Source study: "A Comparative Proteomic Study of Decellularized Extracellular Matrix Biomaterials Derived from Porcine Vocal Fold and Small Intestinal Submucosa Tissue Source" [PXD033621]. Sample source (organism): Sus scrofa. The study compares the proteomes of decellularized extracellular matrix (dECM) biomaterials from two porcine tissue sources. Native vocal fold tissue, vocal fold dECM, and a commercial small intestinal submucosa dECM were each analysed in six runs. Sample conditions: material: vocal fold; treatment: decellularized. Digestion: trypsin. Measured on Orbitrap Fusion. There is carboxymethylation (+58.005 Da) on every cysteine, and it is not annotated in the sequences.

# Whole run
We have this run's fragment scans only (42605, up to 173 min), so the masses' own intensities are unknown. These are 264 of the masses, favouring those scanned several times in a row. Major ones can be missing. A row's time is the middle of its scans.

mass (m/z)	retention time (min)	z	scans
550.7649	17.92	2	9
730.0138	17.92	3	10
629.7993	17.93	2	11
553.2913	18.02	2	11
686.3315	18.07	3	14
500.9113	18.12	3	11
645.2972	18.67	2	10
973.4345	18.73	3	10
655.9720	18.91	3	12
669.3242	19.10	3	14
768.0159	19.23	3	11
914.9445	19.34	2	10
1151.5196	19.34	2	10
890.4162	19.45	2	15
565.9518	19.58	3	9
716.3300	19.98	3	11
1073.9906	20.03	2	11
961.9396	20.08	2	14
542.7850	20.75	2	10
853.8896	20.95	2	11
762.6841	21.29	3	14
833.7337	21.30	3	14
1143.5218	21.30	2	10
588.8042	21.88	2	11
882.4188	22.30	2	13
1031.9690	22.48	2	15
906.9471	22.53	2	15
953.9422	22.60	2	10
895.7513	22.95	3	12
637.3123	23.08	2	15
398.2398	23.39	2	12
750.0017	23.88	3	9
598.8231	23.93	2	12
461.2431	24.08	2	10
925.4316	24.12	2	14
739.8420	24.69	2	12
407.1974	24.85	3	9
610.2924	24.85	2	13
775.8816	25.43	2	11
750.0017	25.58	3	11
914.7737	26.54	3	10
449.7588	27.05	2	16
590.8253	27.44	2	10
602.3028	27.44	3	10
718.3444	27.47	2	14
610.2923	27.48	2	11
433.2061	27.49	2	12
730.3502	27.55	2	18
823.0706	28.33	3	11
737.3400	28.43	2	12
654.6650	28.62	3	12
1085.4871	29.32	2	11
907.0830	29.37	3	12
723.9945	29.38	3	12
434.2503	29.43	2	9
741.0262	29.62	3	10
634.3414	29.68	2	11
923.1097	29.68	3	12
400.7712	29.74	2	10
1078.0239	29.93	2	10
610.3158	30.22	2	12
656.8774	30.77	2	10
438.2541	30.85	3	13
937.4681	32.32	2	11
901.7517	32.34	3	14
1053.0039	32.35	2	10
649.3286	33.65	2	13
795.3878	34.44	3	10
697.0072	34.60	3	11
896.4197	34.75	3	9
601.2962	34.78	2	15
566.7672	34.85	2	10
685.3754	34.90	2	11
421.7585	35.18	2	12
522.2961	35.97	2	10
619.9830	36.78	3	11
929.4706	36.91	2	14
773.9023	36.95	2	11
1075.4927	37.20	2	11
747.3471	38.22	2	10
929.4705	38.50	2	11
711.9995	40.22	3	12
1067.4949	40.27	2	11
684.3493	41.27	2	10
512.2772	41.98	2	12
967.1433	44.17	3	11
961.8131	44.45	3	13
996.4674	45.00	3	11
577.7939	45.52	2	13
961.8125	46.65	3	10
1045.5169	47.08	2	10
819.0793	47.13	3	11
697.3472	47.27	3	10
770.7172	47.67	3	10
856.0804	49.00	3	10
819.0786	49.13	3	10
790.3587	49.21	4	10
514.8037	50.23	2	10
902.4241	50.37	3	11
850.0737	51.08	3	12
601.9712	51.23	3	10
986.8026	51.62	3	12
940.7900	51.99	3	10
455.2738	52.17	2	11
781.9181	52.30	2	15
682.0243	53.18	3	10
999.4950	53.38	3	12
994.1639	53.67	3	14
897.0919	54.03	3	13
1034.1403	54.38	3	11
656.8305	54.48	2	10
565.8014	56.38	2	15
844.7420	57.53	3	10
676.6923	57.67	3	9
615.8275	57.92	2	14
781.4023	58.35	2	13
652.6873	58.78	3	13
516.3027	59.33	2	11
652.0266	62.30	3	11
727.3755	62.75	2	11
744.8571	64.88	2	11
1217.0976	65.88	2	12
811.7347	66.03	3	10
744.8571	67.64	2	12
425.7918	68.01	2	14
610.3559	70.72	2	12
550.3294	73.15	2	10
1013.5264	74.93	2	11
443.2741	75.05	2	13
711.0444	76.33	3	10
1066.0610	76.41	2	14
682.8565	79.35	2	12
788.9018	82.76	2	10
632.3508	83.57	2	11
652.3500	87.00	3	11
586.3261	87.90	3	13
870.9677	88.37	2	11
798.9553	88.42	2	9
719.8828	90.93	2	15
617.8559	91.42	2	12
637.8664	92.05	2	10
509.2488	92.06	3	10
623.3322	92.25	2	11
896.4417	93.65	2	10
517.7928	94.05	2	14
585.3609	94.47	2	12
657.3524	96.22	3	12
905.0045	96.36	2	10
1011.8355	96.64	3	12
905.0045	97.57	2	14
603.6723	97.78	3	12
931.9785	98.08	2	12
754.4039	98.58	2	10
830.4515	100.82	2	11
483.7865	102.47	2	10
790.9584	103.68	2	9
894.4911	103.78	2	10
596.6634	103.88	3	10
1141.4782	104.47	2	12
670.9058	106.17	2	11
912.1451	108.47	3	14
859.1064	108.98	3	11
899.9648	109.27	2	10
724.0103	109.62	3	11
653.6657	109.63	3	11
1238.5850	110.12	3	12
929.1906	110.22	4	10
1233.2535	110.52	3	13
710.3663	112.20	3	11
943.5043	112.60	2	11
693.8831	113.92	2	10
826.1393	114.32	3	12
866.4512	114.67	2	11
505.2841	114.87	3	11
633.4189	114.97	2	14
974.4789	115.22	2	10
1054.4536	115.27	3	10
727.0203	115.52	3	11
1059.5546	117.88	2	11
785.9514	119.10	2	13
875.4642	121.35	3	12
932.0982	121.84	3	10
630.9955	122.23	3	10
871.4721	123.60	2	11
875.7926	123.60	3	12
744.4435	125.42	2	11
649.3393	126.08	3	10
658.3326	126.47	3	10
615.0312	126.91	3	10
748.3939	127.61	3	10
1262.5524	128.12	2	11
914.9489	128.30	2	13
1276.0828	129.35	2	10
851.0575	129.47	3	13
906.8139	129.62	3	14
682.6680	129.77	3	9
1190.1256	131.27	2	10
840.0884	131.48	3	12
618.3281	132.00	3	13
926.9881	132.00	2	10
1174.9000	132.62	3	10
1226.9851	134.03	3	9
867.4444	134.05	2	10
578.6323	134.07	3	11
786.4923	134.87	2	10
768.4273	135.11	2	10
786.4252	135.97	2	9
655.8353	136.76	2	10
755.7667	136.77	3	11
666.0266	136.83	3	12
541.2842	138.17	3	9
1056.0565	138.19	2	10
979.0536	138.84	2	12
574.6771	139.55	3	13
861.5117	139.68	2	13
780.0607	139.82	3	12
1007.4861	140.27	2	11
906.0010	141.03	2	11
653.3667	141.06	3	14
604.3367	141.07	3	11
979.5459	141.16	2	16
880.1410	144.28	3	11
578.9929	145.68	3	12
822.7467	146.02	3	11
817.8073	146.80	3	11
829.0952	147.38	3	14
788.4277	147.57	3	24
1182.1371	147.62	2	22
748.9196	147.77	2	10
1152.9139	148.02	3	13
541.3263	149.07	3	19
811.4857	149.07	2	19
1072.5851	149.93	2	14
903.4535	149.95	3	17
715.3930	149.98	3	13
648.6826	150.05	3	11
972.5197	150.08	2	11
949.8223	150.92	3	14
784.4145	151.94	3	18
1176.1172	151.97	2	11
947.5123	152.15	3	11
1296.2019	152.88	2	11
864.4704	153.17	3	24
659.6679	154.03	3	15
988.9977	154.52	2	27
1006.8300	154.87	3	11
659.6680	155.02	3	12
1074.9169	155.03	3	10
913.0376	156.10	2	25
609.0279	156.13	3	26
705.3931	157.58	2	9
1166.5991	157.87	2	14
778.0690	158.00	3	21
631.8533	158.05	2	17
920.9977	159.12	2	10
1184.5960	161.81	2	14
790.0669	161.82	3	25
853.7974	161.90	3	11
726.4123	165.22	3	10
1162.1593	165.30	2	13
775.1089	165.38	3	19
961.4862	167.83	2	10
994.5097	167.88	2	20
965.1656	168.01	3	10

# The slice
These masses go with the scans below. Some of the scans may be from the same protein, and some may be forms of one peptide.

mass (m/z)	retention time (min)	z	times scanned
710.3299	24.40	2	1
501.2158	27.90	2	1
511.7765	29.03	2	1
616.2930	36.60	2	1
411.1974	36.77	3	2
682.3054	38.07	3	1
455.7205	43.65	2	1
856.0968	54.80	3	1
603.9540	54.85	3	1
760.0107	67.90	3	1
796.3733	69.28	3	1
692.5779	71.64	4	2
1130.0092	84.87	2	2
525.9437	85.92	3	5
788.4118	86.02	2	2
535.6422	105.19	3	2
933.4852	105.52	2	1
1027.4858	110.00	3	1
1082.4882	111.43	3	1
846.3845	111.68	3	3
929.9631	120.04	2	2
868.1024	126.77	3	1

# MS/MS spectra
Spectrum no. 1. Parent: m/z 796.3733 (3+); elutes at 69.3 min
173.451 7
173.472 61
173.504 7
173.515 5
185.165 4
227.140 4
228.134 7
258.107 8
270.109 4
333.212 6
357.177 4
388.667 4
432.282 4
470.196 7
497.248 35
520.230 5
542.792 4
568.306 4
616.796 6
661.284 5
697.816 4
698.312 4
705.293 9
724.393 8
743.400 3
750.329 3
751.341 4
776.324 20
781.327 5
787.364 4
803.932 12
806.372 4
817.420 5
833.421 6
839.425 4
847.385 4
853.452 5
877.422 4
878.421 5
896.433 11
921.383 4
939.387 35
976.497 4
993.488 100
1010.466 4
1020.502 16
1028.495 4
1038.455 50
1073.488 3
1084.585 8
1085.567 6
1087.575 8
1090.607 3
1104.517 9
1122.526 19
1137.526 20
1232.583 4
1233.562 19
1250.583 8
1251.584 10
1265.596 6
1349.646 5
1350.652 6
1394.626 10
Candidate: KDGSCGVAYVVQEPGDYEVSVK
Probability: 0.99
Peak labels:
173.451 7 none
173.472 61 none
173.504 7 none
173.515 5 none
185.165 4 none
227.140 4 none
228.134 7 internal-VQ
258.107 8 internal-QE
270.109 4 internal-PGD
333.212 6 y3
357.177 4 internal-VQE
388.667 4 b8(2+)
432.282 4 y4
470.196 7 b9(2+)
497.248 35 y9(2+)
520.230 5 none
542.792 4 none
568.306 4 none
616.796 6 y11-H2O(2+)
661.284 5 internal-PGDYEV
697.816 4 b13(2+)
698.312 4 b13(2+) isotope
705.293 9 b7
724.393 8 y6
743.400 3 none
750.329 3 none
751.341 4 none
776.324 20 b8
781.327 5 none
787.364 4 none
803.932 12 none
806.372 4 none
817.420 5 none
833.421 6 none
839.425 4 y7
847.385 4 none
853.452 5 none
877.422 4 none
878.421 5 y8-H2O
896.433 11 y8
921.383 4 b9-H2O
939.387 35 b9
976.497 4 none
993.488 100 y9
1010.466 4 a10
1020.502 16 none
1028.495 4 none
1038.455 50 b10
1073.488 3 none
1084.585 8 none
1085.567 6 none
1087.575 8 none
1090.607 3 none
1104.517 9 y10-H2O
1122.526 19 y10
1137.526 20 b11
1232.583 4 y11-H2O
1233.562 19 y11-NH3
1250.583 8 y11
1251.584 10 y11 isotope
1265.596 6 b12
1349.646 5 y12
1350.652 6 y12 isotope
1394.626 10 b13

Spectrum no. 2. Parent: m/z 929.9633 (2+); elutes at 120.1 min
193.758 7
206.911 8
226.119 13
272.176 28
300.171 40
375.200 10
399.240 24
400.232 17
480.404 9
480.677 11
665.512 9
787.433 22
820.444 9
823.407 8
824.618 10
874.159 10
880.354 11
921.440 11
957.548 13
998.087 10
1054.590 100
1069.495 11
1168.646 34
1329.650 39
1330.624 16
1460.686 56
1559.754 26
Candidate: WLVMCNPGLAEVIAER
Probability: 0.99
Peak labels:
193.758 7 none
206.911 8 none
226.119 13 none
272.176 28 a2
300.171 40 b2
375.200 10 y3
399.240 24 b3
400.232 17 none
480.404 9 none
480.677 11 none
665.512 9 none
787.433 22 y7
820.444 9 none
823.407 8 none
824.618 10 none
874.159 10 none
880.354 11 none
921.440 11 none
957.548 13 y9
998.087 10 none
1054.590 100 y10
1069.495 11 none
1168.646 34 y11
1329.650 39 y12
1330.624 16 none
1460.686 56 y13
1559.754 26 y14

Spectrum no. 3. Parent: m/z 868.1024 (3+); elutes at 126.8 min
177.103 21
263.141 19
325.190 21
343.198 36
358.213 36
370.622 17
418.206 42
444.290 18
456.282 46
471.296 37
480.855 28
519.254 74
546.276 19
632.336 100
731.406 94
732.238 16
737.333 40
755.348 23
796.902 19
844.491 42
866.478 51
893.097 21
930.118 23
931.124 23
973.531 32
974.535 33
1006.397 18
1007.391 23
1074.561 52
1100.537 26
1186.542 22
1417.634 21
Candidate: LTQLPEAIGDCESLTELVLTENR
Probability: 0.90
Peak labels:
177.103 21 none
263.141 19 none
325.190 21 b3-H2O
343.198 36 b3
358.213 36 none
370.622 17 none
418.206 42 y3
444.290 18 none
456.282 46 b4
471.296 37 none
480.855 28 none
519.254 74 y4
546.276 19 none
632.336 100 y5
731.406 94 y6
732.238 16 none
737.333 40 none
755.348 23 none
796.902 19 none
844.491 42 y7
866.478 51 none
893.097 21 none
930.118 23 none
931.124 23 none
973.531 32 y8
974.535 33 y8 isotope
1006.397 18 none
1007.391 23 none
1074.561 52 none
1100.537 26 none
1186.542 22 none
1417.634 21 none

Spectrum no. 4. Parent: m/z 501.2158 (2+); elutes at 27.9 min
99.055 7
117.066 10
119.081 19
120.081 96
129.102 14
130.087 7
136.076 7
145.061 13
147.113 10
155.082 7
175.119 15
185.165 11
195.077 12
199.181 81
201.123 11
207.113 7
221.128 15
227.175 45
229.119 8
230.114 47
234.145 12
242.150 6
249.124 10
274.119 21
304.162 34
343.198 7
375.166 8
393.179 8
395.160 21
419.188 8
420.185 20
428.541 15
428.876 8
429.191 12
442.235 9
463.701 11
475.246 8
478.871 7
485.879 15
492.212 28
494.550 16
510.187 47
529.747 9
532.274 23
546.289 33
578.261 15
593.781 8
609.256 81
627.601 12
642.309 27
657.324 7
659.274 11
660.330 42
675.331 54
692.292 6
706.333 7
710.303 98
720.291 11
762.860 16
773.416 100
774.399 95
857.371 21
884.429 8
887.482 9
Candidate: GSFTVDCSK
Probability: 0.99
Peak labels:
99.055 7 none
117.066 10 a2
119.081 19 none
120.081 96 immonium F
129.102 14 y1-H2O
130.087 7 y1-NH3
136.076 7 none
145.061 13 b2
147.113 10 y1
155.082 7 none
175.119 15 none
185.165 11 none
195.077 12 none
199.181 81 none
201.123 11 none
207.113 7 none
221.128 15 none
227.175 45 none
229.119 8 none
230.114 47 none
234.145 12 y2
242.150 6 none
249.124 10 none
274.119 21 b3-H2O
304.162 34 none
343.198 7 none
375.166 8 b4-H2O
393.179 8 b4
395.160 21 y3
419.188 8 none
420.185 20 y7-H2O(2+)
428.541 15 none
428.876 8 none
429.191 12 y7(2+)
442.235 9 none
463.701 11 y8-H2O(2+)
475.246 8 none
478.871 7 none
485.879 15 none
492.212 28 parent-H2O(2+)
494.550 16 none
510.187 47 y4
529.747 9 none
532.274 23 none
546.289 33 none
578.261 15 none
593.781 8 none
609.256 81 y5
627.601 12 none
642.309 27 none
657.324 7 none
659.274 11 none
660.330 42 none
675.331 54 none
692.292 6 y6-H2O
706.333 7 none
710.303 98 y6
720.291 11 none
762.860 16 none
773.416 100 none
774.399 95 none
857.371 21 y7
884.429 8 none
887.482 9 none
Likely co-fragmented peptide: LLVEAEQAK, 2+, precursor 500.79. Ions: b2 227.175, y5 546.289, y6 675.331, y7 774.399, y8 887.482

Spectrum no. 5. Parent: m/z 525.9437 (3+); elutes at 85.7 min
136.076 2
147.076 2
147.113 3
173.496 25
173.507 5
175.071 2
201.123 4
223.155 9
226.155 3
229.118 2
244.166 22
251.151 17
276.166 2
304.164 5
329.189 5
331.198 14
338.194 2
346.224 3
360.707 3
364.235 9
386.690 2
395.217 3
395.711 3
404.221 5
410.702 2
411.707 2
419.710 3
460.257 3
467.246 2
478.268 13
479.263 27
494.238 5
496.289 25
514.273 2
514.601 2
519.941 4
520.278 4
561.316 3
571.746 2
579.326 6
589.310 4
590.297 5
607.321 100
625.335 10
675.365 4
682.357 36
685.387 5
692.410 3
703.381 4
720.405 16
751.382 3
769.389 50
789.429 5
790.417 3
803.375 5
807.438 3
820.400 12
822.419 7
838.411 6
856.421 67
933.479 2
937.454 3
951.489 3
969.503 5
Candidate: HIIDQLSSGFFSPK
Probability: 0.99
Peak labels:
136.076 2 none
147.076 2 internal-SS-CO
147.113 3 y1
173.496 25 none
173.507 5 none
175.071 2 internal-SS
201.123 4 internal-LS
223.155 9 a2
226.155 3 y2-H2O
229.118 2 internal-ID
244.166 22 y2
251.151 17 b2
276.166 2 none
304.164 5 b5(2+)
329.189 5 none
331.198 14 y3
338.194 2 none
346.224 3 b3-H2O
360.707 3 b6(2+)
364.235 9 b3
386.690 2 none
395.217 3 b7-H2O(2+)
395.711 3 b7-NH3(2+)
404.221 5 b7(2+)
410.702 2 none
411.707 2 none
419.710 3 y8-H2O(2+)
460.257 3 y4-H2O
467.246 2 b9-H2O(2+)
478.268 13 y4
479.263 27 b4
494.238 5 none
496.289 25 none
514.273 2 none
514.601 2 none
519.941 4 parent-H2O(3+)
520.278 4 parent-H2O(3+) isotope
561.316 3 none
571.746 2 none
579.326 6 a5
589.310 4 b5-H2O
590.297 5 b5-NH3
607.321 100 b5
625.335 10 y5
675.365 4 none
682.357 36 y6
685.387 5 none
692.410 3 a6
703.381 4 b6-NH3
720.405 16 b6
751.382 3 y7-H2O
769.389 50 y7
789.429 5 b7-H2O
790.417 3 b7-NH3
803.375 5 none
807.438 3 b7
820.400 12 none
822.419 7 none
838.411 6 y8-H2O
856.421 67 y8
933.479 2 b9-H2O
937.454 3 none
951.489 3 b9
969.503 5 y9

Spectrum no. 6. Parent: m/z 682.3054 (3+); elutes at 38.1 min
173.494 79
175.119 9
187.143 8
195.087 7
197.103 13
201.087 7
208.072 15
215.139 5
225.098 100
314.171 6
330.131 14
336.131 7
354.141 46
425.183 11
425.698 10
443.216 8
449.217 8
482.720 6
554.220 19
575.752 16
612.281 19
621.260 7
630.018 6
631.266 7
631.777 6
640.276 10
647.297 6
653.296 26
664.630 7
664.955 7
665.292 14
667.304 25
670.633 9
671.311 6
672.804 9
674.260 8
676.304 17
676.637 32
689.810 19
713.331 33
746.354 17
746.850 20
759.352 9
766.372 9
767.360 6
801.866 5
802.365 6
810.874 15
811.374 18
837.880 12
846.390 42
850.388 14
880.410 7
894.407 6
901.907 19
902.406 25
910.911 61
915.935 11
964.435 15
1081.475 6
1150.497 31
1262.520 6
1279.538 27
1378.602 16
Candidate: SHEAEIVEGENHTYCIR
Probability: 0.99
Peak labels:
173.494 79 none
175.119 9 y1
187.143 8 none
195.087 7 none
197.103 13 a2
201.087 7 internal-EA
208.072 15 none
215.139 5 none
225.098 100 b2
314.171 6 internal-AEI
330.131 14 internal-EAE
336.131 7 b3-H2O
354.141 46 b3
425.183 11 b4
425.698 10 y6(2+)
443.216 8 internal-EAEI
449.217 8 y3
482.720 6 y7(2+)
554.220 19 b5
575.752 16 y9(2+)
612.281 19 y4
621.260 7 none
630.018 6 none
631.266 7 y10-H2O(2+)
631.777 6 none
640.276 10 y10(2+)
647.297 6 none
653.296 26 y16(3+)
664.630 7 none
664.955 7 none
665.292 14 none
667.304 25 b6
670.633 9 none
671.311 6 none
672.804 9 none
674.260 8 none
676.304 17 parent-H2O(3+)
676.637 32 parent-NH3(3+)
689.810 19 y11(2+)
713.331 33 y5
746.354 17 y12(2+)
746.850 20 y12(2+) isotope
759.352 9 none
766.372 9 b7
767.360 6 none
801.866 5 y13-H2O(2+)
802.365 6 y13-NH3(2+)
810.874 15 y13(2+)
811.374 18 y13(2+) isotope
837.880 12 y14-NH3(2+)
846.390 42 y14(2+)
850.388 14 y6
880.410 7 none
894.407 6 none
901.907 19 y15-H2O(2+)
902.406 25 y15-NH3(2+)
910.911 61 y15(2+)
915.935 11 none
964.435 15 y7
1081.475 6 b10
1150.497 31 y9
1262.520 6 y10-NH3
1279.538 27 y10
1378.602 16 y11

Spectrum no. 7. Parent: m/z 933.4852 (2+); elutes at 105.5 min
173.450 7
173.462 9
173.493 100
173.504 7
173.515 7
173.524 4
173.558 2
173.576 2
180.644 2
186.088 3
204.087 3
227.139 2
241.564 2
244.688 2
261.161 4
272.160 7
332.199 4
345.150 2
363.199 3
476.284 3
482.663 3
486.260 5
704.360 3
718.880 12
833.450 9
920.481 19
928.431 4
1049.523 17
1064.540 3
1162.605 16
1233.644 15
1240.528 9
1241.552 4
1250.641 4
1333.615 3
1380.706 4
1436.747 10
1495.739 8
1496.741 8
Candidate: TGLVDFALESGGGSVLSTR
Probability: 0.99
Peak labels:
173.450 7 none
173.462 9 none
173.493 100 none
173.504 7 none
173.515 7 none
173.524 4 none
173.558 2 none
173.576 2 none
180.644 2 none
186.088 3 none
204.087 3 none
227.139 2 none
241.564 2 none
244.688 2 none
261.161 4 none
272.160 7 b3
332.199 4 internal-FAL
345.150 2 none
363.199 3 y3
476.284 3 y4
482.663 3 none
486.260 5 b5
704.360 3 b7
718.880 12 none
833.450 9 y9
920.481 19 y10
928.431 4 none
1049.523 17 y11
1064.540 3 none
1162.605 16 y12
1233.644 15 y13
1240.528 9 none
1241.552 4 none
1250.641 4 none
1333.615 3 none
1380.706 4 y14
1436.747 10 none
1495.739 8 y15
1496.741 8 y15 isotope

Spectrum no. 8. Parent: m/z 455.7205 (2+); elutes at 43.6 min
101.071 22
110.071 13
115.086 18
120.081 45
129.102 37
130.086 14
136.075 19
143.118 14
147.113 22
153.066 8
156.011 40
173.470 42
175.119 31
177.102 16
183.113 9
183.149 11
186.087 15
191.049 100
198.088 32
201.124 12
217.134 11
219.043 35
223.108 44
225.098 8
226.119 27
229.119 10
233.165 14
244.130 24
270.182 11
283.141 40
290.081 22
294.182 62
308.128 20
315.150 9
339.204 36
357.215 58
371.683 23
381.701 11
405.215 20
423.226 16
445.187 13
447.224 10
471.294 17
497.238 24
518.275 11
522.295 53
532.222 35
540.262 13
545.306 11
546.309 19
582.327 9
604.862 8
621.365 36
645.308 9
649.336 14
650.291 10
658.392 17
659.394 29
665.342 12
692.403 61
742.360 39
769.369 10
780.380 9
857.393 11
Candidate: GCAVVEFK
Probability: 0.99
Peak labels:
101.071 22 none
110.071 13 none
115.086 18 none
120.081 45 immonium F
129.102 37 y1-H2O
130.086 14 y1-NH3
136.075 19 none
143.118 14 none
147.113 22 y1
153.066 8 none
156.011 40 none
173.470 42 none
175.119 31 none
177.102 16 none
183.113 9 none
183.149 11 none
186.087 15 none
191.049 100 a2
198.088 32 none
201.124 12 none
217.134 11 none
219.043 35 b2
223.108 44 none
225.098 8 none
226.119 27 none
229.119 10 none
233.165 14 none
244.130 24 none
270.182 11 internal-AVV
283.141 40 none
290.081 22 b3
294.182 62 y2
308.128 20 none
315.150 9 none
339.204 36 none
357.215 58 none
371.683 23 none
381.701 11 none
405.215 20 y3-H2O
423.226 16 y3
445.187 13 none
447.224 10 none
471.294 17 none
497.238 24 none
518.275 11 none
522.295 53 y4
532.222 35 none
540.262 13 none
545.306 11 none
546.309 19 none
582.327 9 none
604.862 8 none
621.365 36 y5
645.308 9 none
649.336 14 none
650.291 10 none
658.392 17 none
659.394 29 none
665.342 12 none
692.403 61 y6
742.360 39 none
769.369 10 none
780.380 9 none
857.393 11 none

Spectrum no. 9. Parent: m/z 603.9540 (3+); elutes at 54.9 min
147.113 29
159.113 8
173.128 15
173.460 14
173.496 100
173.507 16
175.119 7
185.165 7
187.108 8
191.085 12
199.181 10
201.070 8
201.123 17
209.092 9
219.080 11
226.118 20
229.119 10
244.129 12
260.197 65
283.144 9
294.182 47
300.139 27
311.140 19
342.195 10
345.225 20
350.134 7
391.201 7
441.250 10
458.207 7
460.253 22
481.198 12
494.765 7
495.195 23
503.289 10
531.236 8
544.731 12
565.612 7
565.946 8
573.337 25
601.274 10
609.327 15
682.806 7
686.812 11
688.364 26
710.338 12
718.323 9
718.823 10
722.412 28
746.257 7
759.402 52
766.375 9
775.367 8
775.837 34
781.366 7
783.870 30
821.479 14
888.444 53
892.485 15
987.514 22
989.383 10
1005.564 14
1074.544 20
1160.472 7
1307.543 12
Candidate: DKFNECGHVLYADIK
Probability: 0.99
Peak labels:
147.113 29 y1
159.113 8 none
173.128 15 none
173.460 14 none
173.496 100 none
173.507 16 none
175.119 7 none
185.165 7 none
187.108 8 none
191.085 12 none
199.181 10 none
201.070 8 none
201.123 17 none
209.092 9 none
219.080 11 none
226.118 20 b2-H2O
229.119 10 none
244.129 12 b2
260.197 65 y2
283.144 9 none
294.182 47 none
300.139 27 none
311.140 19 none
342.195 10 none
345.225 20 none
350.134 7 internal-YAD
391.201 7 b3
441.250 10 none
458.207 7 none
460.253 22 none
481.198 12 none
494.765 7 none
495.195 23 b8(2+)
503.289 10 none
531.236 8 none
544.731 12 b9(2+)
565.612 7 y14(3+)
565.946 8 y14(3+) isotope
573.337 25 none
601.274 10 b10(2+)
609.327 15 y5
682.806 7 b11(2+)
686.812 11 none
688.364 26 none
710.338 12 y12(2+)
718.323 9 b12(2+)
718.823 10 b12(2+) isotope
722.412 28 y6
746.257 7 none
759.402 52 none
766.375 9 none
775.367 8 y13-NH3(2+)
775.837 34 b13(2+)
781.366 7 none
783.870 30 y13(2+)
821.479 14 y7
888.444 53 none
892.485 15 none
987.514 22 none
989.383 10 b8
1005.564 14 none
1074.544 20 none
1160.472 7 none
1307.543 12 none

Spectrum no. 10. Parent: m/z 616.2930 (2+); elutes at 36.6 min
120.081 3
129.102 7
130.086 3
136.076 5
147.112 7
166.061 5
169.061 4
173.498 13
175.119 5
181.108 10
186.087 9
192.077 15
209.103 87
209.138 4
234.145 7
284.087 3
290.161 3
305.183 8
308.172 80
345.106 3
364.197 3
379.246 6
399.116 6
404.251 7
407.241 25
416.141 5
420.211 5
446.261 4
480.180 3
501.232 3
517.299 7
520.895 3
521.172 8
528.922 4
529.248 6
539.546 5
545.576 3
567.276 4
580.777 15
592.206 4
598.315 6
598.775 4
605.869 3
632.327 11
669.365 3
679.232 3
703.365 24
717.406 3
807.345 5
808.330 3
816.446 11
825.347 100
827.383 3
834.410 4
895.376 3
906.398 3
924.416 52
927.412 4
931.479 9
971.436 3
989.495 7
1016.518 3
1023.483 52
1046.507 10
Candidate: AHVVPCFDASK
Probability: 0.99
Peak labels:
120.081 3 immonium F
129.102 7 y1-H2O
130.086 3 y1-NH3
136.076 5 none
147.112 7 y1
166.061 5 none
169.061 4 none
173.498 13 none
175.119 5 none
181.108 10 a2
186.087 9 none
192.077 15 none
209.103 87 b2
209.138 4 none
234.145 7 y2
284.087 3 none
290.161 3 b3-H2O
305.183 8 y3
308.172 80 b3
345.106 3 none
364.197 3 none
379.246 6 a4
399.116 6 none
404.251 7 none
407.241 25 b4
416.141 5 none
420.211 5 y4
446.261 4 none
480.180 3 none
501.232 3 none
517.299 7 none
520.895 3 none
521.172 8 internal-PCFD
528.922 4 none
529.248 6 none
539.546 5 none
545.576 3 none
567.276 4 y5
580.777 15 y10(2+)
592.206 4 internal-PCFDA
598.315 6 none
598.775 4 none
605.869 3 none
632.327 11 none
669.365 3 none
679.232 3 none
703.365 24 none
717.406 3 none
807.345 5 y7-H2O
808.330 3 y7-NH3
816.446 11 none
825.347 100 y7
827.383 3 none
834.410 4 none
895.376 3 none
906.398 3 y8-H2O
924.416 52 y8
927.412 4 b8
931.479 9 none
971.436 3 none
989.495 7 none
1016.518 3 none
1023.483 52 y9
1046.507 10 none

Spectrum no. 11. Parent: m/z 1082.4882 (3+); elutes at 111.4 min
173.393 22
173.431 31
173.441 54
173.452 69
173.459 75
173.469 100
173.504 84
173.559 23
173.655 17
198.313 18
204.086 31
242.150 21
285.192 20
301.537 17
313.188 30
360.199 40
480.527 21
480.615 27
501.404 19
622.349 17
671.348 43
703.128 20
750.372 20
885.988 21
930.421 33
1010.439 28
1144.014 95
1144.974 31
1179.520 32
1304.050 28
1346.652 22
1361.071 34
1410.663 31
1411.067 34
Candidate: ALGALVDSCAPGLCPDWDSWDASKPVN(+0.98)NAR
Probability: 0.85
Peak labels:
173.393 22 none
173.431 31 none
173.441 54 none
173.452 69 none
173.459 75 none
173.469 100 none
173.504 84 none
173.559 23 none
173.655 17 none
198.313 18 none
204.086 31 none
242.150 21 b3
285.192 20 a4
301.537 17 none
313.188 30 b4
360.199 40 y3
480.527 21 none
480.615 27 none
501.404 19 none
622.349 17 b7-H2O
671.348 43 y6
703.128 20 none
750.372 20 none
885.988 21 none
930.421 33 none
1010.439 28 y17(2+)
1144.014 95 y20(2+)
1144.974 31 none
1179.520 32 y21(2+)
1304.050 28 none
1346.652 22 none
1361.071 34 y24(2+)
1410.663 31 none
1411.067 34 none

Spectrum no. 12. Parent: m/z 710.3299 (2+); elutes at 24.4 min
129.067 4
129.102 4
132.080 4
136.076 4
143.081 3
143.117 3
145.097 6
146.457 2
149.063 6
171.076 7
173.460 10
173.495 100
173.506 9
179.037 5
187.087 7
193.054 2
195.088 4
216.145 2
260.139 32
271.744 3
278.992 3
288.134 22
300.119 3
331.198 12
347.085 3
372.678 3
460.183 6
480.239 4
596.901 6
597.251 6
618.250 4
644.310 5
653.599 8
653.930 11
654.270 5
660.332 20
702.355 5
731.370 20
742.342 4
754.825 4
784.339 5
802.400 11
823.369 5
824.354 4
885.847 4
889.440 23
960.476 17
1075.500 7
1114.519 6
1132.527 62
Candidate: TWGDASAAGGGGTPSK
Probability: 0.99
Peak labels:
129.067 4 internal-AG
129.102 4 y1-H2O
132.080 4 none
136.076 4 none
143.081 3 internal-AA
143.117 3 none
145.097 6 none
146.457 2 none
149.063 6 none
171.076 7 none
173.460 10 none
173.495 100 none
173.506 9 none
179.037 5 none
187.087 7 none
193.054 2 none
195.088 4 none
216.145 2 none
260.139 32 a2
271.744 3 none
278.992 3 none
288.134 22 b2
300.119 3 none
331.198 12 y3
347.085 3 none
372.678 3 none
460.183 6 b4
480.239 4 none
596.901 6 none
597.251 6 none
618.250 4 b6
644.310 5 none
653.599 8 none
653.930 11 none
654.270 5 none
660.332 20 y8
702.355 5 none
731.370 20 y9
742.342 4 none
754.825 4 none
784.339 5 none
802.400 11 y10
823.369 5 none
824.354 4 none
885.847 4 none
889.440 23 y11
960.476 17 y12
1075.500 7 y13
1114.519 6 y14-H2O
1132.527 62 y14

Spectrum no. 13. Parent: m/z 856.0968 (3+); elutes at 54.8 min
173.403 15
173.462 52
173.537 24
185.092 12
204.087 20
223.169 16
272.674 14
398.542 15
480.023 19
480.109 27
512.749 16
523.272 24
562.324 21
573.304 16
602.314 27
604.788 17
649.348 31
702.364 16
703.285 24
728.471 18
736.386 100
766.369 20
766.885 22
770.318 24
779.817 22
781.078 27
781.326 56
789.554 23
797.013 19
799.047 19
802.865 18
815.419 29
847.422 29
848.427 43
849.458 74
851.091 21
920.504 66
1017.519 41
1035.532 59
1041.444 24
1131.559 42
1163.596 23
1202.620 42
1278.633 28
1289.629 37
Candidate: VLFRPSDTTNASNQDALSSNTSLK
Probability: 0.90
Peak labels:
173.403 15 none
173.462 52 none
173.537 24 none
185.092 12 internal-PS
204.087 20 none
223.169 16 none
272.674 14 none
398.542 15 none
480.023 19 none
480.109 27 none
512.749 16 none
523.272 24 none
562.324 21 y5
573.304 16 y11-H2O(2+)
602.314 27 none
604.788 17 none
649.348 31 y6
702.364 16 none
703.285 24 none
728.471 18 none
736.386 100 y7
766.369 20 b14(2+)
766.885 22 none
770.318 24 none
779.817 22 none
781.078 27 none
781.326 56 none
789.554 23 none
797.013 19 none
799.047 19 none
802.865 18 none
815.419 29 none
847.422 29 none
848.427 43 none
849.458 74 y8
851.091 21 none
920.504 66 y9
1017.519 41 b9
1035.532 59 y10
1041.444 24 none
1131.559 42 b10
1163.596 23 y11
1202.620 42 b11
1278.633 28 none
1289.629 37 b12

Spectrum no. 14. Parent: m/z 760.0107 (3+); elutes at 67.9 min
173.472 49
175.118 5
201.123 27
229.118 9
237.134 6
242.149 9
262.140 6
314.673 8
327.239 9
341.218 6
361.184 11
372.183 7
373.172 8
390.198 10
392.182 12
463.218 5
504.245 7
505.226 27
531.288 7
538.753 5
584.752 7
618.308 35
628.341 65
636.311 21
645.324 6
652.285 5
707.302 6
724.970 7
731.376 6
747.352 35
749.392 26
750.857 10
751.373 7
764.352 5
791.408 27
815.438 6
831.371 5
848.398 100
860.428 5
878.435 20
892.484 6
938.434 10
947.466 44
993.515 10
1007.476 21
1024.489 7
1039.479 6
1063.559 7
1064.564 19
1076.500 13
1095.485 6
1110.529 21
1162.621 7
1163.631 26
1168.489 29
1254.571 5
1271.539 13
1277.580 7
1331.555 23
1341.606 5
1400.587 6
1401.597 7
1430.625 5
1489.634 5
Candidate: VHSPSGALEECYVTEIDQDK
Probability: 0.99
Peak labels:
173.472 49 none
175.118 5 none
201.123 27 internal-VT
229.118 9 internal-ID
237.134 6 b2
242.149 9 internal-GAL
262.140 6 y2
314.673 8 none
327.239 9 none
341.218 6 none
361.184 11 none
372.183 7 y3-H2O
373.172 8 y3-NH3
390.198 10 y3
392.182 12 none
463.218 5 none
504.245 7 b10(2+)
505.226 27 y4
531.288 7 none
538.753 5 none
584.752 7 b11(2+)
618.308 35 y5
628.341 65 none
636.311 21 b7
645.324 6 none
652.285 5 y17(3+)
707.302 6 none
724.970 7 none
731.376 6 b8-H2O
747.352 35 y6
749.392 26 b8
750.857 10 none
751.373 7 none
764.352 5 none
791.408 27 none
815.438 6 none
831.371 5 y7-NH3
848.398 100 y7
860.428 5 b9-H2O
878.435 20 b9
892.484 6 none
938.434 10 none
947.466 44 y8
993.515 10 none
1007.476 21 b10
1024.489 7 none
1039.479 6 none
1063.559 7 none
1064.564 19 none
1076.500 13 none
1095.485 6 none
1110.529 21 y9
1162.621 7 none
1163.631 26 none
1168.489 29 b11
1254.571 5 none
1271.539 13 y10
1277.580 7 none
1331.555 23 b12
1341.606 5 none
1400.587 6 y11
1401.597 7 y11 isotope
1430.625 5 b13
1489.634 5 none

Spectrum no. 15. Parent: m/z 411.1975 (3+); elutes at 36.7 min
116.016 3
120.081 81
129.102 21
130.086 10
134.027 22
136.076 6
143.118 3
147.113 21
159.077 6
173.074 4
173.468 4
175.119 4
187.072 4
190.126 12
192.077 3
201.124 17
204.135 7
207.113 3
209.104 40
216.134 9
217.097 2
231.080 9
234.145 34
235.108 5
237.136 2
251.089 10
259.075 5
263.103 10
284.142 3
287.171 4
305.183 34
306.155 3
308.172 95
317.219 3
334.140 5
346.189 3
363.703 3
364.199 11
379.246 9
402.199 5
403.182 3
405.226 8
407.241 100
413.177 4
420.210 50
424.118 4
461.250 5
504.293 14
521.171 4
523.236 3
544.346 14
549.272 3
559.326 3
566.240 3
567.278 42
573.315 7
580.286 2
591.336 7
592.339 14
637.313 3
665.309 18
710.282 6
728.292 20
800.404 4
Same neutral mass as scan 10, in a different charge state and at about the same time. Shared peaks include that scan's b2, b3, b4, y1, y2, y3, y4 and y5.
Candidate: AHVVPCFDASK
Probability: 0.99
Peak labels:
116.016 3 none
120.081 81 immonium F
129.102 21 y1-H2O
130.086 10 y1-NH3
134.027 22 none
136.076 6 none
143.118 3 none
147.113 21 y1
159.077 6 internal-AS
173.074 4 none
173.468 4 none
175.119 4 none
187.072 4 internal-DA
190.126 12 none
192.077 3 none
201.124 17 none
204.135 7 none
207.113 3 none
209.104 40 b2
216.134 9 y2-H2O
217.097 2 none
231.080 9 internal-PC-CO
234.145 34 y2
235.108 5 internal-FD-CO
237.136 2 internal-HV
251.089 10 none
259.075 5 internal-PC
263.103 10 internal-FD
284.142 3 y5(2+)
287.171 4 y3-H2O
305.183 34 y3
306.155 3 none
308.172 95 b3
317.219 3 none
334.140 5 internal-FDA
346.189 3 none
363.703 3 none
364.199 11 none
379.246 9 a4
402.199 5 y4-H2O
403.182 3 y4-NH3
405.226 8 none
407.241 100 b4
413.177 4 y7(2+)
420.210 50 y4
424.118 4 internal-CFD
461.250 5 none
504.293 14 b5
521.171 4 internal-PCFD
523.236 3 none
544.346 14 none
549.272 3 y5-H2O
559.326 3 none
566.240 3 none
567.278 42 y5
573.315 7 none
580.286 2 none
591.336 7 none
592.339 14 none
637.313 3 a6
665.309 18 b6
710.282 6 y6-H2O
728.292 20 y6
800.404 4 none

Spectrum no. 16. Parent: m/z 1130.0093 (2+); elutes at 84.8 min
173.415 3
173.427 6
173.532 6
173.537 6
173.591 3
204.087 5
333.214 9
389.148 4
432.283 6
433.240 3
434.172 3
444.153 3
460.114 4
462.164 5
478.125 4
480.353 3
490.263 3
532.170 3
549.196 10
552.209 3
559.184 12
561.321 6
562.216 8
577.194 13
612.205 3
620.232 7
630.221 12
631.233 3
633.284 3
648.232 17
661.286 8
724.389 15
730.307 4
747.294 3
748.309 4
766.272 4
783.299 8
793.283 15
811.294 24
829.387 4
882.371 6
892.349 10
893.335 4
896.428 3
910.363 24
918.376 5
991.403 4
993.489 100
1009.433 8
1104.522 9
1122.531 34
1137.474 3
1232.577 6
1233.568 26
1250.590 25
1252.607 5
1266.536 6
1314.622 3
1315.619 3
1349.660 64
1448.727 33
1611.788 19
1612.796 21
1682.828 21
Compared with scan 1, this peptide measures about 128.09 Da lighter. Recurring here: that scan's y3, y4, y6, y9, y10, y11 and y12. Moved by the same mass: that scan's b7 to 577.194 (b6 here), b8 to 648.232 (b7 here), b9 to 811.294 (b8 here), b10 to 910.363 (b9 here), b11 to 1009.433 (b10 here).
Candidate: DGSCGVAYVVQEPGDYEVSVK
Probability: 0.99
Peak labels:
173.415 3 none
173.427 6 none
173.532 6 none
173.537 6 none
173.591 3 none
204.087 5 none
333.214 9 y3
389.148 4 internal-CGVA
432.283 6 y4
433.240 3 none
434.172 3 none
444.153 3 none
460.114 4 b5-H2O
462.164 5 none
478.125 4 b5
480.353 3 none
490.263 3 internal-YVVQ
532.170 3 none
549.196 10 a6
552.209 3 none
559.184 12 b6-H2O
561.321 6 y5
562.216 8 internal-PGDYE
577.194 13 b6
612.205 3 none
620.232 7 a7
630.221 12 b7-H2O
631.233 3 none
633.284 3 none
648.232 17 b7
661.286 8 internal-PGDYEV
724.389 15 y6
730.307 4 none
747.294 3 none
748.309 4 none
766.272 4 none
783.299 8 a8
793.283 15 b8-H2O
811.294 24 b8
829.387 4 none
882.371 6 a9
892.349 10 b9-H2O
893.335 4 none
896.428 3 none
910.363 24 b9
918.376 5 none
991.403 4 none
993.489 100 y9
1009.433 8 b10
1104.522 9 y10-H2O
1122.531 34 y10
1137.474 3 none
1232.577 6 y11-H2O
1233.568 26 y11-NH3
1250.590 25 y11
1252.607 5 none
1266.536 6 b12
1314.622 3 none
1315.619 3 none
1349.660 64 y12
1448.727 33 y13
1611.788 19 y14
1612.796 21 y14 isotope
1682.828 21 y15

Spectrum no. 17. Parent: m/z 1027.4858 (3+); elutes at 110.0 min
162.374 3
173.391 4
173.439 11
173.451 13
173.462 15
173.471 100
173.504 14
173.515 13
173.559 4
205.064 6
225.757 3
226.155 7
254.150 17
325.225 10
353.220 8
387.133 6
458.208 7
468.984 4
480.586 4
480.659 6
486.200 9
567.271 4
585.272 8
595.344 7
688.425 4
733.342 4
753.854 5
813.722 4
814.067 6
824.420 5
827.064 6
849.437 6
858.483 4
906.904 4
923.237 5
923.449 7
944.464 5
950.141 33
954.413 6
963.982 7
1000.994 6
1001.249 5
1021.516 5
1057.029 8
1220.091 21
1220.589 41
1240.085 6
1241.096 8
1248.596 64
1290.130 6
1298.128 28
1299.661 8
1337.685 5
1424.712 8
Candidate: CAPGVVGPTEADIDFDIIRNDNDTFTVK
Probability: 0.90
Peak labels:
162.374 3 none
173.391 4 none
173.439 11 none
173.451 13 none
173.462 15 none
173.471 100 none
173.504 14 none
173.515 13 none
173.559 4 none
205.064 6 a2
225.757 3 none
226.155 7 none
254.150 17 internal-PGV
325.225 10 none
353.220 8 internal-PGVV
387.133 6 b4
458.208 7 a5
468.984 4 none
480.586 4 none
480.659 6 none
486.200 9 b5
567.271 4 none
585.272 8 b6
595.344 7 y5
688.425 4 none
733.342 4 none
753.854 5 none
813.722 4 none
814.067 6 none
824.420 5 y7
827.064 6 none
849.437 6 y14(2+)
858.483 4 none
906.904 4 none
923.237 5 none
923.449 7 none
944.464 5 none
950.141 33 y26(3+)
954.413 6 none
963.982 7 none
1000.994 6 none
1001.249 5 none
1021.516 5 none
1057.029 8 none
1220.091 21 y21(2+)
1220.589 41 y21(2+) isotope
1240.085 6 y22-NH3(2+)
1241.096 8 none
1248.596 64 y22(2+)
1290.130 6 none
1298.128 28 y23(2+)
1299.661 8 none
1337.685 5 none
1424.712 8 y26(2+)

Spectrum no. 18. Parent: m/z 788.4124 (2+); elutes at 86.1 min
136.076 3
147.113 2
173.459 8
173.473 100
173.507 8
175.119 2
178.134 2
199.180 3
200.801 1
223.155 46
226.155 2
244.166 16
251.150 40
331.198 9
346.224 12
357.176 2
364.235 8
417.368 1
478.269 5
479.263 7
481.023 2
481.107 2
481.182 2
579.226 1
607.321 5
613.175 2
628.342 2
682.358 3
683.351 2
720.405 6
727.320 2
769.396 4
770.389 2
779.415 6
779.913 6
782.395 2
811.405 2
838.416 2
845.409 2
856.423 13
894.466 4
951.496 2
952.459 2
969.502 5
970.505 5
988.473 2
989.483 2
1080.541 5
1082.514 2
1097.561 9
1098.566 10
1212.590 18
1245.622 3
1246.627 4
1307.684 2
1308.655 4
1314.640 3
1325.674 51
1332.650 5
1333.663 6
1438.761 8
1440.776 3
The same neutral mass as scan 5, at another charge and at about the same time. Recurring here: scan 5's y1, y2, y3, y4, y6, y7, y8 and y9.
Candidate: HIIDQLSSGFFSPK
Probability: 0.99
Peak labels:
136.076 3 none
147.113 2 y1
173.459 8 none
173.473 100 none
173.507 8 none
175.119 2 none
178.134 2 none
199.180 3 none
200.801 1 none
223.155 46 a2
226.155 2 y2-H2O
244.166 16 y2
251.150 40 b2
331.198 9 y3
346.224 12 b3-H2O
357.176 2 internal-IDQ
364.235 8 b3
417.368 1 none
478.269 5 y4
479.263 7 b4
481.023 2 none
481.107 2 none
481.182 2 none
579.226 1 none
607.321 5 b5
613.175 2 none
628.342 2 none
682.358 3 y6
683.351 2 none
720.405 6 b6
727.320 2 none
769.396 4 y7
770.389 2 none
779.415 6 parent-H2O(2+)
779.913 6 parent-H2O(2+) isotope
782.395 2 none
811.405 2 none
838.416 2 y8-H2O
845.409 2 none
856.423 13 y8
894.466 4 b8
951.496 2 b9
952.459 2 none
969.502 5 y9
970.505 5 y9 isotope
988.473 2 none
989.483 2 none
1080.541 5 b10-H2O
1082.514 2 none
1097.561 9 y10
1098.566 10 b10
1212.590 18 y11
1245.622 3 b11
1246.627 4 b11 isotope
1307.684 2 none
1308.655 4 y12-NH3
1314.640 3 b12-H2O
1325.674 51 y12
1332.650 5 b12
1333.663 6 b12 isotope
1438.761 8 y13
1440.776 3 none

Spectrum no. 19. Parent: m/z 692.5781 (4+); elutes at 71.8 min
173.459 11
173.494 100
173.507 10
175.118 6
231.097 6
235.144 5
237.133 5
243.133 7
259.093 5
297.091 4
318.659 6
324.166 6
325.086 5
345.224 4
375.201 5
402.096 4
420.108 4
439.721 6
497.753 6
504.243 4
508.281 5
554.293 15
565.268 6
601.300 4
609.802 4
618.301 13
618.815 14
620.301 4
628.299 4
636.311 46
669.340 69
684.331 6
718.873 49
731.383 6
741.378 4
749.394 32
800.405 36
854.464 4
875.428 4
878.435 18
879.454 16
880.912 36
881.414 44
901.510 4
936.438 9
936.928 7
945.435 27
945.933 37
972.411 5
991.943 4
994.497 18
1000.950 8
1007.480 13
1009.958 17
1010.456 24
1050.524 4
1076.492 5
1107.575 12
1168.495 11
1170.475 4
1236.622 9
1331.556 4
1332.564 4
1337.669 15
Relative to scan 14, the neutral mass is about 489.27 Da heavier. Recurring here: that scan's b2, b7, b8, b9, b10, b10(2+), b11 and b12. Moved by the same mass: scan 14's y4 to 994.497 (y8 here), y5 to 1107.575 (y9 here), y6 to 1236.622 (y10 here), y7 to 1337.669 (y11 here).
Candidate: VHSPSGALEECYVTEIDQDKYAVR
Probability: 0.99
Peak labels:
173.459 11 none
173.494 100 none
173.507 10 none
175.118 6 y1
231.097 6 internal-TE
235.144 5 none
237.133 5 b2
243.133 7 internal-LE
259.093 5 internal-EE
297.091 4 internal-CY-CO
318.659 6 b7(2+)
324.166 6 b3
325.086 5 internal-CY
345.224 4 y3
375.201 5 b8(2+)
402.096 4 internal-EEC-H2O
420.108 4 internal-EEC
439.721 6 b9(2+)
497.753 6 y8(2+)
504.243 4 b10(2+)
508.281 5 none
554.293 15 y9(2+)
565.268 6 b6
601.300 4 none
609.802 4 none
618.301 13 b7-H2O
618.815 14 y10(2+)
620.301 4 none
628.299 4 none
636.311 46 b7
669.340 69 y11(2+)
684.331 6 none
718.873 49 y12(2+)
731.383 6 b8-H2O
741.378 4 none
749.394 32 b8
800.405 36 y13(2+)
854.464 4 none
875.428 4 none
878.435 18 b9
879.454 16 none
880.912 36 y14(2+)
881.414 44 y14(2+) isotope
901.510 4 none
936.438 9 none
936.928 7 y15-NH3(2+)
945.435 27 y15(2+)
945.933 37 y15(2+) isotope
972.411 5 none
991.943 4 none
994.497 18 y8
1000.950 8 y16-H2O(2+)
1007.480 13 b10
1009.958 17 y16(2+)
1010.456 24 y16(2+) isotope
1050.524 4 none
1076.492 5 none
1107.575 12 y9
1168.495 11 b11
1170.475 4 none
1236.622 9 y10
1331.556 4 b12
1332.564 4 b12 isotope
1337.669 15 y11

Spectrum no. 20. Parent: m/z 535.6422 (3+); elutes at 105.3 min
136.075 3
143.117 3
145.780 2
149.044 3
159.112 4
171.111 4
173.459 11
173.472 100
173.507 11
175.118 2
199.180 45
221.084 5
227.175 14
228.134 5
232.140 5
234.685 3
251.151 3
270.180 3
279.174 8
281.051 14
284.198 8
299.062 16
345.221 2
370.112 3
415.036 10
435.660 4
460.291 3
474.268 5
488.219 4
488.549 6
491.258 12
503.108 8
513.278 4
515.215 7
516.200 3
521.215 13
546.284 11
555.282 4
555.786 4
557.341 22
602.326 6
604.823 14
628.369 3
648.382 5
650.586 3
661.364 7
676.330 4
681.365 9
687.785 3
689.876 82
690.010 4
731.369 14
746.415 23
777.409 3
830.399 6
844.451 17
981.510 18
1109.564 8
Candidate: LLGLVQHLEQELGR
Probability: 0.99
Peak labels:
136.075 3 none
143.117 3 internal-LG-CO
145.780 2 none
149.044 3 none
159.112 4 none
171.111 4 internal-LG
173.459 11 none
173.472 100 none
173.507 11 none
175.118 2 y1
199.180 45 a2
221.084 5 none
227.175 14 b2
228.134 5 internal-VQ
232.140 5 y2
234.685 3 none
251.151 3 internal-HL
270.180 3 internal-GLV
279.174 8 none
281.051 14 none
284.198 8 b3
299.062 16 none
345.221 2 y3
370.112 3 none
415.036 10 none
435.660 4 none
460.291 3 none
474.268 5 y4
488.219 4 none
488.549 6 none
491.258 12 y8(2+)
503.108 8 none
513.278 4 none
515.215 7 none
516.200 3 none
521.215 13 none
546.284 11 y9-H2O(2+)
555.282 4 y9(2+)
555.786 4 y9(2+) isotope
557.341 22 none
602.326 6 y5
604.823 14 y10(2+)
628.369 3 none
648.382 5 none
650.586 3 none
661.364 7 y11(2+)
676.330 4 none
681.365 9 y12-NH3(2+)
687.785 3 none
689.876 82 y12(2+)
690.010 4 none
731.369 14 y6
746.415 23 y13(2+)
777.409 3 none
830.399 6 none
844.451 17 y7
981.510 18 y8
1109.564 8 y9

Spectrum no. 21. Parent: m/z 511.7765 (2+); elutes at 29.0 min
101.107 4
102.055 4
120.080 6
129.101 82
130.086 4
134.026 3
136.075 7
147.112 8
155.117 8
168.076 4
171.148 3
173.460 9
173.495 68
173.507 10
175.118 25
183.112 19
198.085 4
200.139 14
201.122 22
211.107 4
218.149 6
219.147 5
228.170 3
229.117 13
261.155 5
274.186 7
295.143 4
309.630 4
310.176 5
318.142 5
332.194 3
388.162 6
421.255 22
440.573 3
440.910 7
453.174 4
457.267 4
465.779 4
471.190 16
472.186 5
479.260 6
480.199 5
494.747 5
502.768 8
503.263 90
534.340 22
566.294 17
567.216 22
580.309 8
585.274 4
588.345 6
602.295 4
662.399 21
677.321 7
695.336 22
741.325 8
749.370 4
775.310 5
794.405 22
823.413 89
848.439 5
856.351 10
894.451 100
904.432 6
Candidate: KACQIFVR
Probability: 0.99
Peak labels:
101.107 4 a1
102.055 4 none
120.080 6 immonium F
129.101 82 none
130.086 4 none
134.026 3 none
136.075 7 none
147.112 8 none
155.117 8 none
168.076 4 none
171.148 3 none
173.460 9 none
173.495 68 none
173.507 10 none
175.118 25 y1
183.112 19 b2-NH3
198.085 4 none
200.139 14 b2
201.122 22 none
211.107 4 none
218.149 6 none
219.147 5 none
228.170 3 none
229.117 13 none
261.155 5 none
274.186 7 y2
295.143 4 none
309.630 4 none
310.176 5 none
318.142 5 none
332.194 3 none
388.162 6 none
421.255 22 y3
440.573 3 none
440.910 7 none
453.174 4 none
457.267 4 none
465.779 4 none
471.190 16 none
472.186 5 b4-NH3
479.260 6 none
480.199 5 none
494.747 5 none
502.768 8 parent-H2O(2+)
503.263 90 parent-NH3(2+)
534.340 22 y4
566.294 17 none
567.216 22 none
580.309 8 none
585.274 4 b5-NH3
588.345 6 none
602.295 4 b5
662.399 21 y5
677.321 7 none
695.336 22 none
741.325 8 none
749.370 4 b6
775.310 5 none
794.405 22 none
823.413 89 y6
848.439 5 b7
856.351 10 none
894.451 100 y7
904.432 6 none

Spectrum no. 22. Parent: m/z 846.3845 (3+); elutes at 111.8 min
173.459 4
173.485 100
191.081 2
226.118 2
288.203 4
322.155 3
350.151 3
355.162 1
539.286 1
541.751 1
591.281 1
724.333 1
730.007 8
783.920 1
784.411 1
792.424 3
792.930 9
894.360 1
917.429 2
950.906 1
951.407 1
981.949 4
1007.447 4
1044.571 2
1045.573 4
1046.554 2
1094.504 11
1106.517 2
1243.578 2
Candidate: YWPQEAGEYAVHVLCNSEDIR
Probability: 0.90
Peak labels:
173.459 4 none
173.485 100 none
191.081 2 none
226.118 2 none
288.203 4 y2
322.155 3 a2
350.151 3 b2
355.162 1 internal-PQE
539.286 1 none
541.751 1 none
591.281 1 none
724.333 1 none
730.007 8 y19(3+)
783.920 1 none
784.411 1 none
792.424 3 none
792.930 9 none
894.360 1 y7
917.429 2 y16(2+)
950.906 1 none
951.407 1 b16-NH3(2+)
981.949 4 y17(2+)
1007.447 4 y8
1044.571 2 none
1045.573 4 none
1046.554 2 none
1094.504 11 y19(2+)
1106.517 2 y9
1243.578 2 y10

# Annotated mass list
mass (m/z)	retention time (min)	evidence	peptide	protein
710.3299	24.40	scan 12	TWGDASAAGGGGTPSK	PRKAR2B
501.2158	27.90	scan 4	GSFTVDCSK	Filamin-A isoform 2 (A0A286ZNR2)
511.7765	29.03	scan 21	KACQIFVR	Heterogeneous nuclear ribonucleoprotein M (A0A8D1IKF8)
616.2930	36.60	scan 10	AHVVPCFDASK	Filamin-A isoform 2 (A0A286ZNR2)
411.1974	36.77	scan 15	AHVVPCFDASK	Filamin-A isoform 2 (A0A286ZNR2)
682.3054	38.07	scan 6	SHEAEIVEGENHTYCIR	Filamin-A isoform 2 (A0A286ZNR2)
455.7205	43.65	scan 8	GCAVVEFK	Heterogeneous nuclear ribonucleoprotein M (A0A8D1IKF8)
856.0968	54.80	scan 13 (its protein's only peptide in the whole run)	VLFRPSDTTNASNQDALSSNTSLK	MMGT1 (rests on one peptide)
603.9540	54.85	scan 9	DKFNECGHVLYADIK	Heterogeneous nuclear ribonucleoprotein M (A0A8D1IKF8)
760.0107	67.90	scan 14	VHSPSGALEECYVTEIDQDK	Filamin-A isoform 2 (A0A286ZNR2)
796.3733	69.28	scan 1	KDGSCGVAYVVQEPGDYEVSVK	Filamin-A isoform 2 (A0A286ZNR2)
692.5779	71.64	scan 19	VHSPSGALEECYVTEIDQDKYAVR	Filamin-A isoform 2 (A0A286ZNR2)
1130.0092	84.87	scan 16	DGSCGVAYVVQEPGDYEVSVK	Filamin-A isoform 2 (A0A286ZNR2)
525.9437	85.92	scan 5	HIIDQLSSGFFSPK	Alpha-1,4 glucan phosphorylase (A0A8D0SYG6)
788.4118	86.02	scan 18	HIIDQLSSGFFSPK	Alpha-1,4 glucan phosphorylase (A0A8D0SYG6)
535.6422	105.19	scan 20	LLGLVQHLEQELGR	SUN1
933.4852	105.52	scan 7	TGLVDFALESGGGSVLSTR	SUN1
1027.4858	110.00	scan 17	CAPGVVGPTEADIDFDIIRNDNDTFTVK	Filamin-A isoform 2 (A0A286ZNR2)
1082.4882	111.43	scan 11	ALGALVDSCAPGLCPDWDSWDASKPVN(+0.98)NAR	Filamin-A isoform 2 (A0A286ZNR2)
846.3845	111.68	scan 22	YWPQEAGEYAVHVLCNSEDIR	Filamin-A isoform 2 (A0A286ZNR2)
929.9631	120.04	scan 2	WLVMCNPGLAEVIAER	Alpha-1,4 glucan phosphorylase (A0A8D0SYG6)
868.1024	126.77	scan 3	LTQLPEAIGDCESLTELVLTENR	LRRC1

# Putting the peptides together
- Scans 1, 4, 6, 10, 11, 14, 15, 16, 17, 19 and 22: 10 peptides of Filamin-A isoform 2 (A0A286ZNR2). These scans cover residues 197-226, 635-655, 810-837, 1152-1162, 2185-2201, 2289-2310, 2368-2391 and 2576-2584 of its 2647 residues.
- Scans 2, 5 and 18: 2 peptides of Alpha-1,4 glucan phosphorylase (A0A8D0SYG6). These scans cover residues 498-513 and 747-760 of its 848 residues.
- Scans 7 and 20: 2 peptides of Sad1 and UNC84 domain containing 1 (SUN1, A0A8D1PZ32). These scans cover residues 656-669 and 796-814 of its 969 residues.
- Scans 8, 9 and 21: 3 peptides of Heterogeneous nuclear ribonucleoprotein M (A0A8D1IKF8). These scans cover residues 113-120, 638-645 and 658-672 of its 717 residues.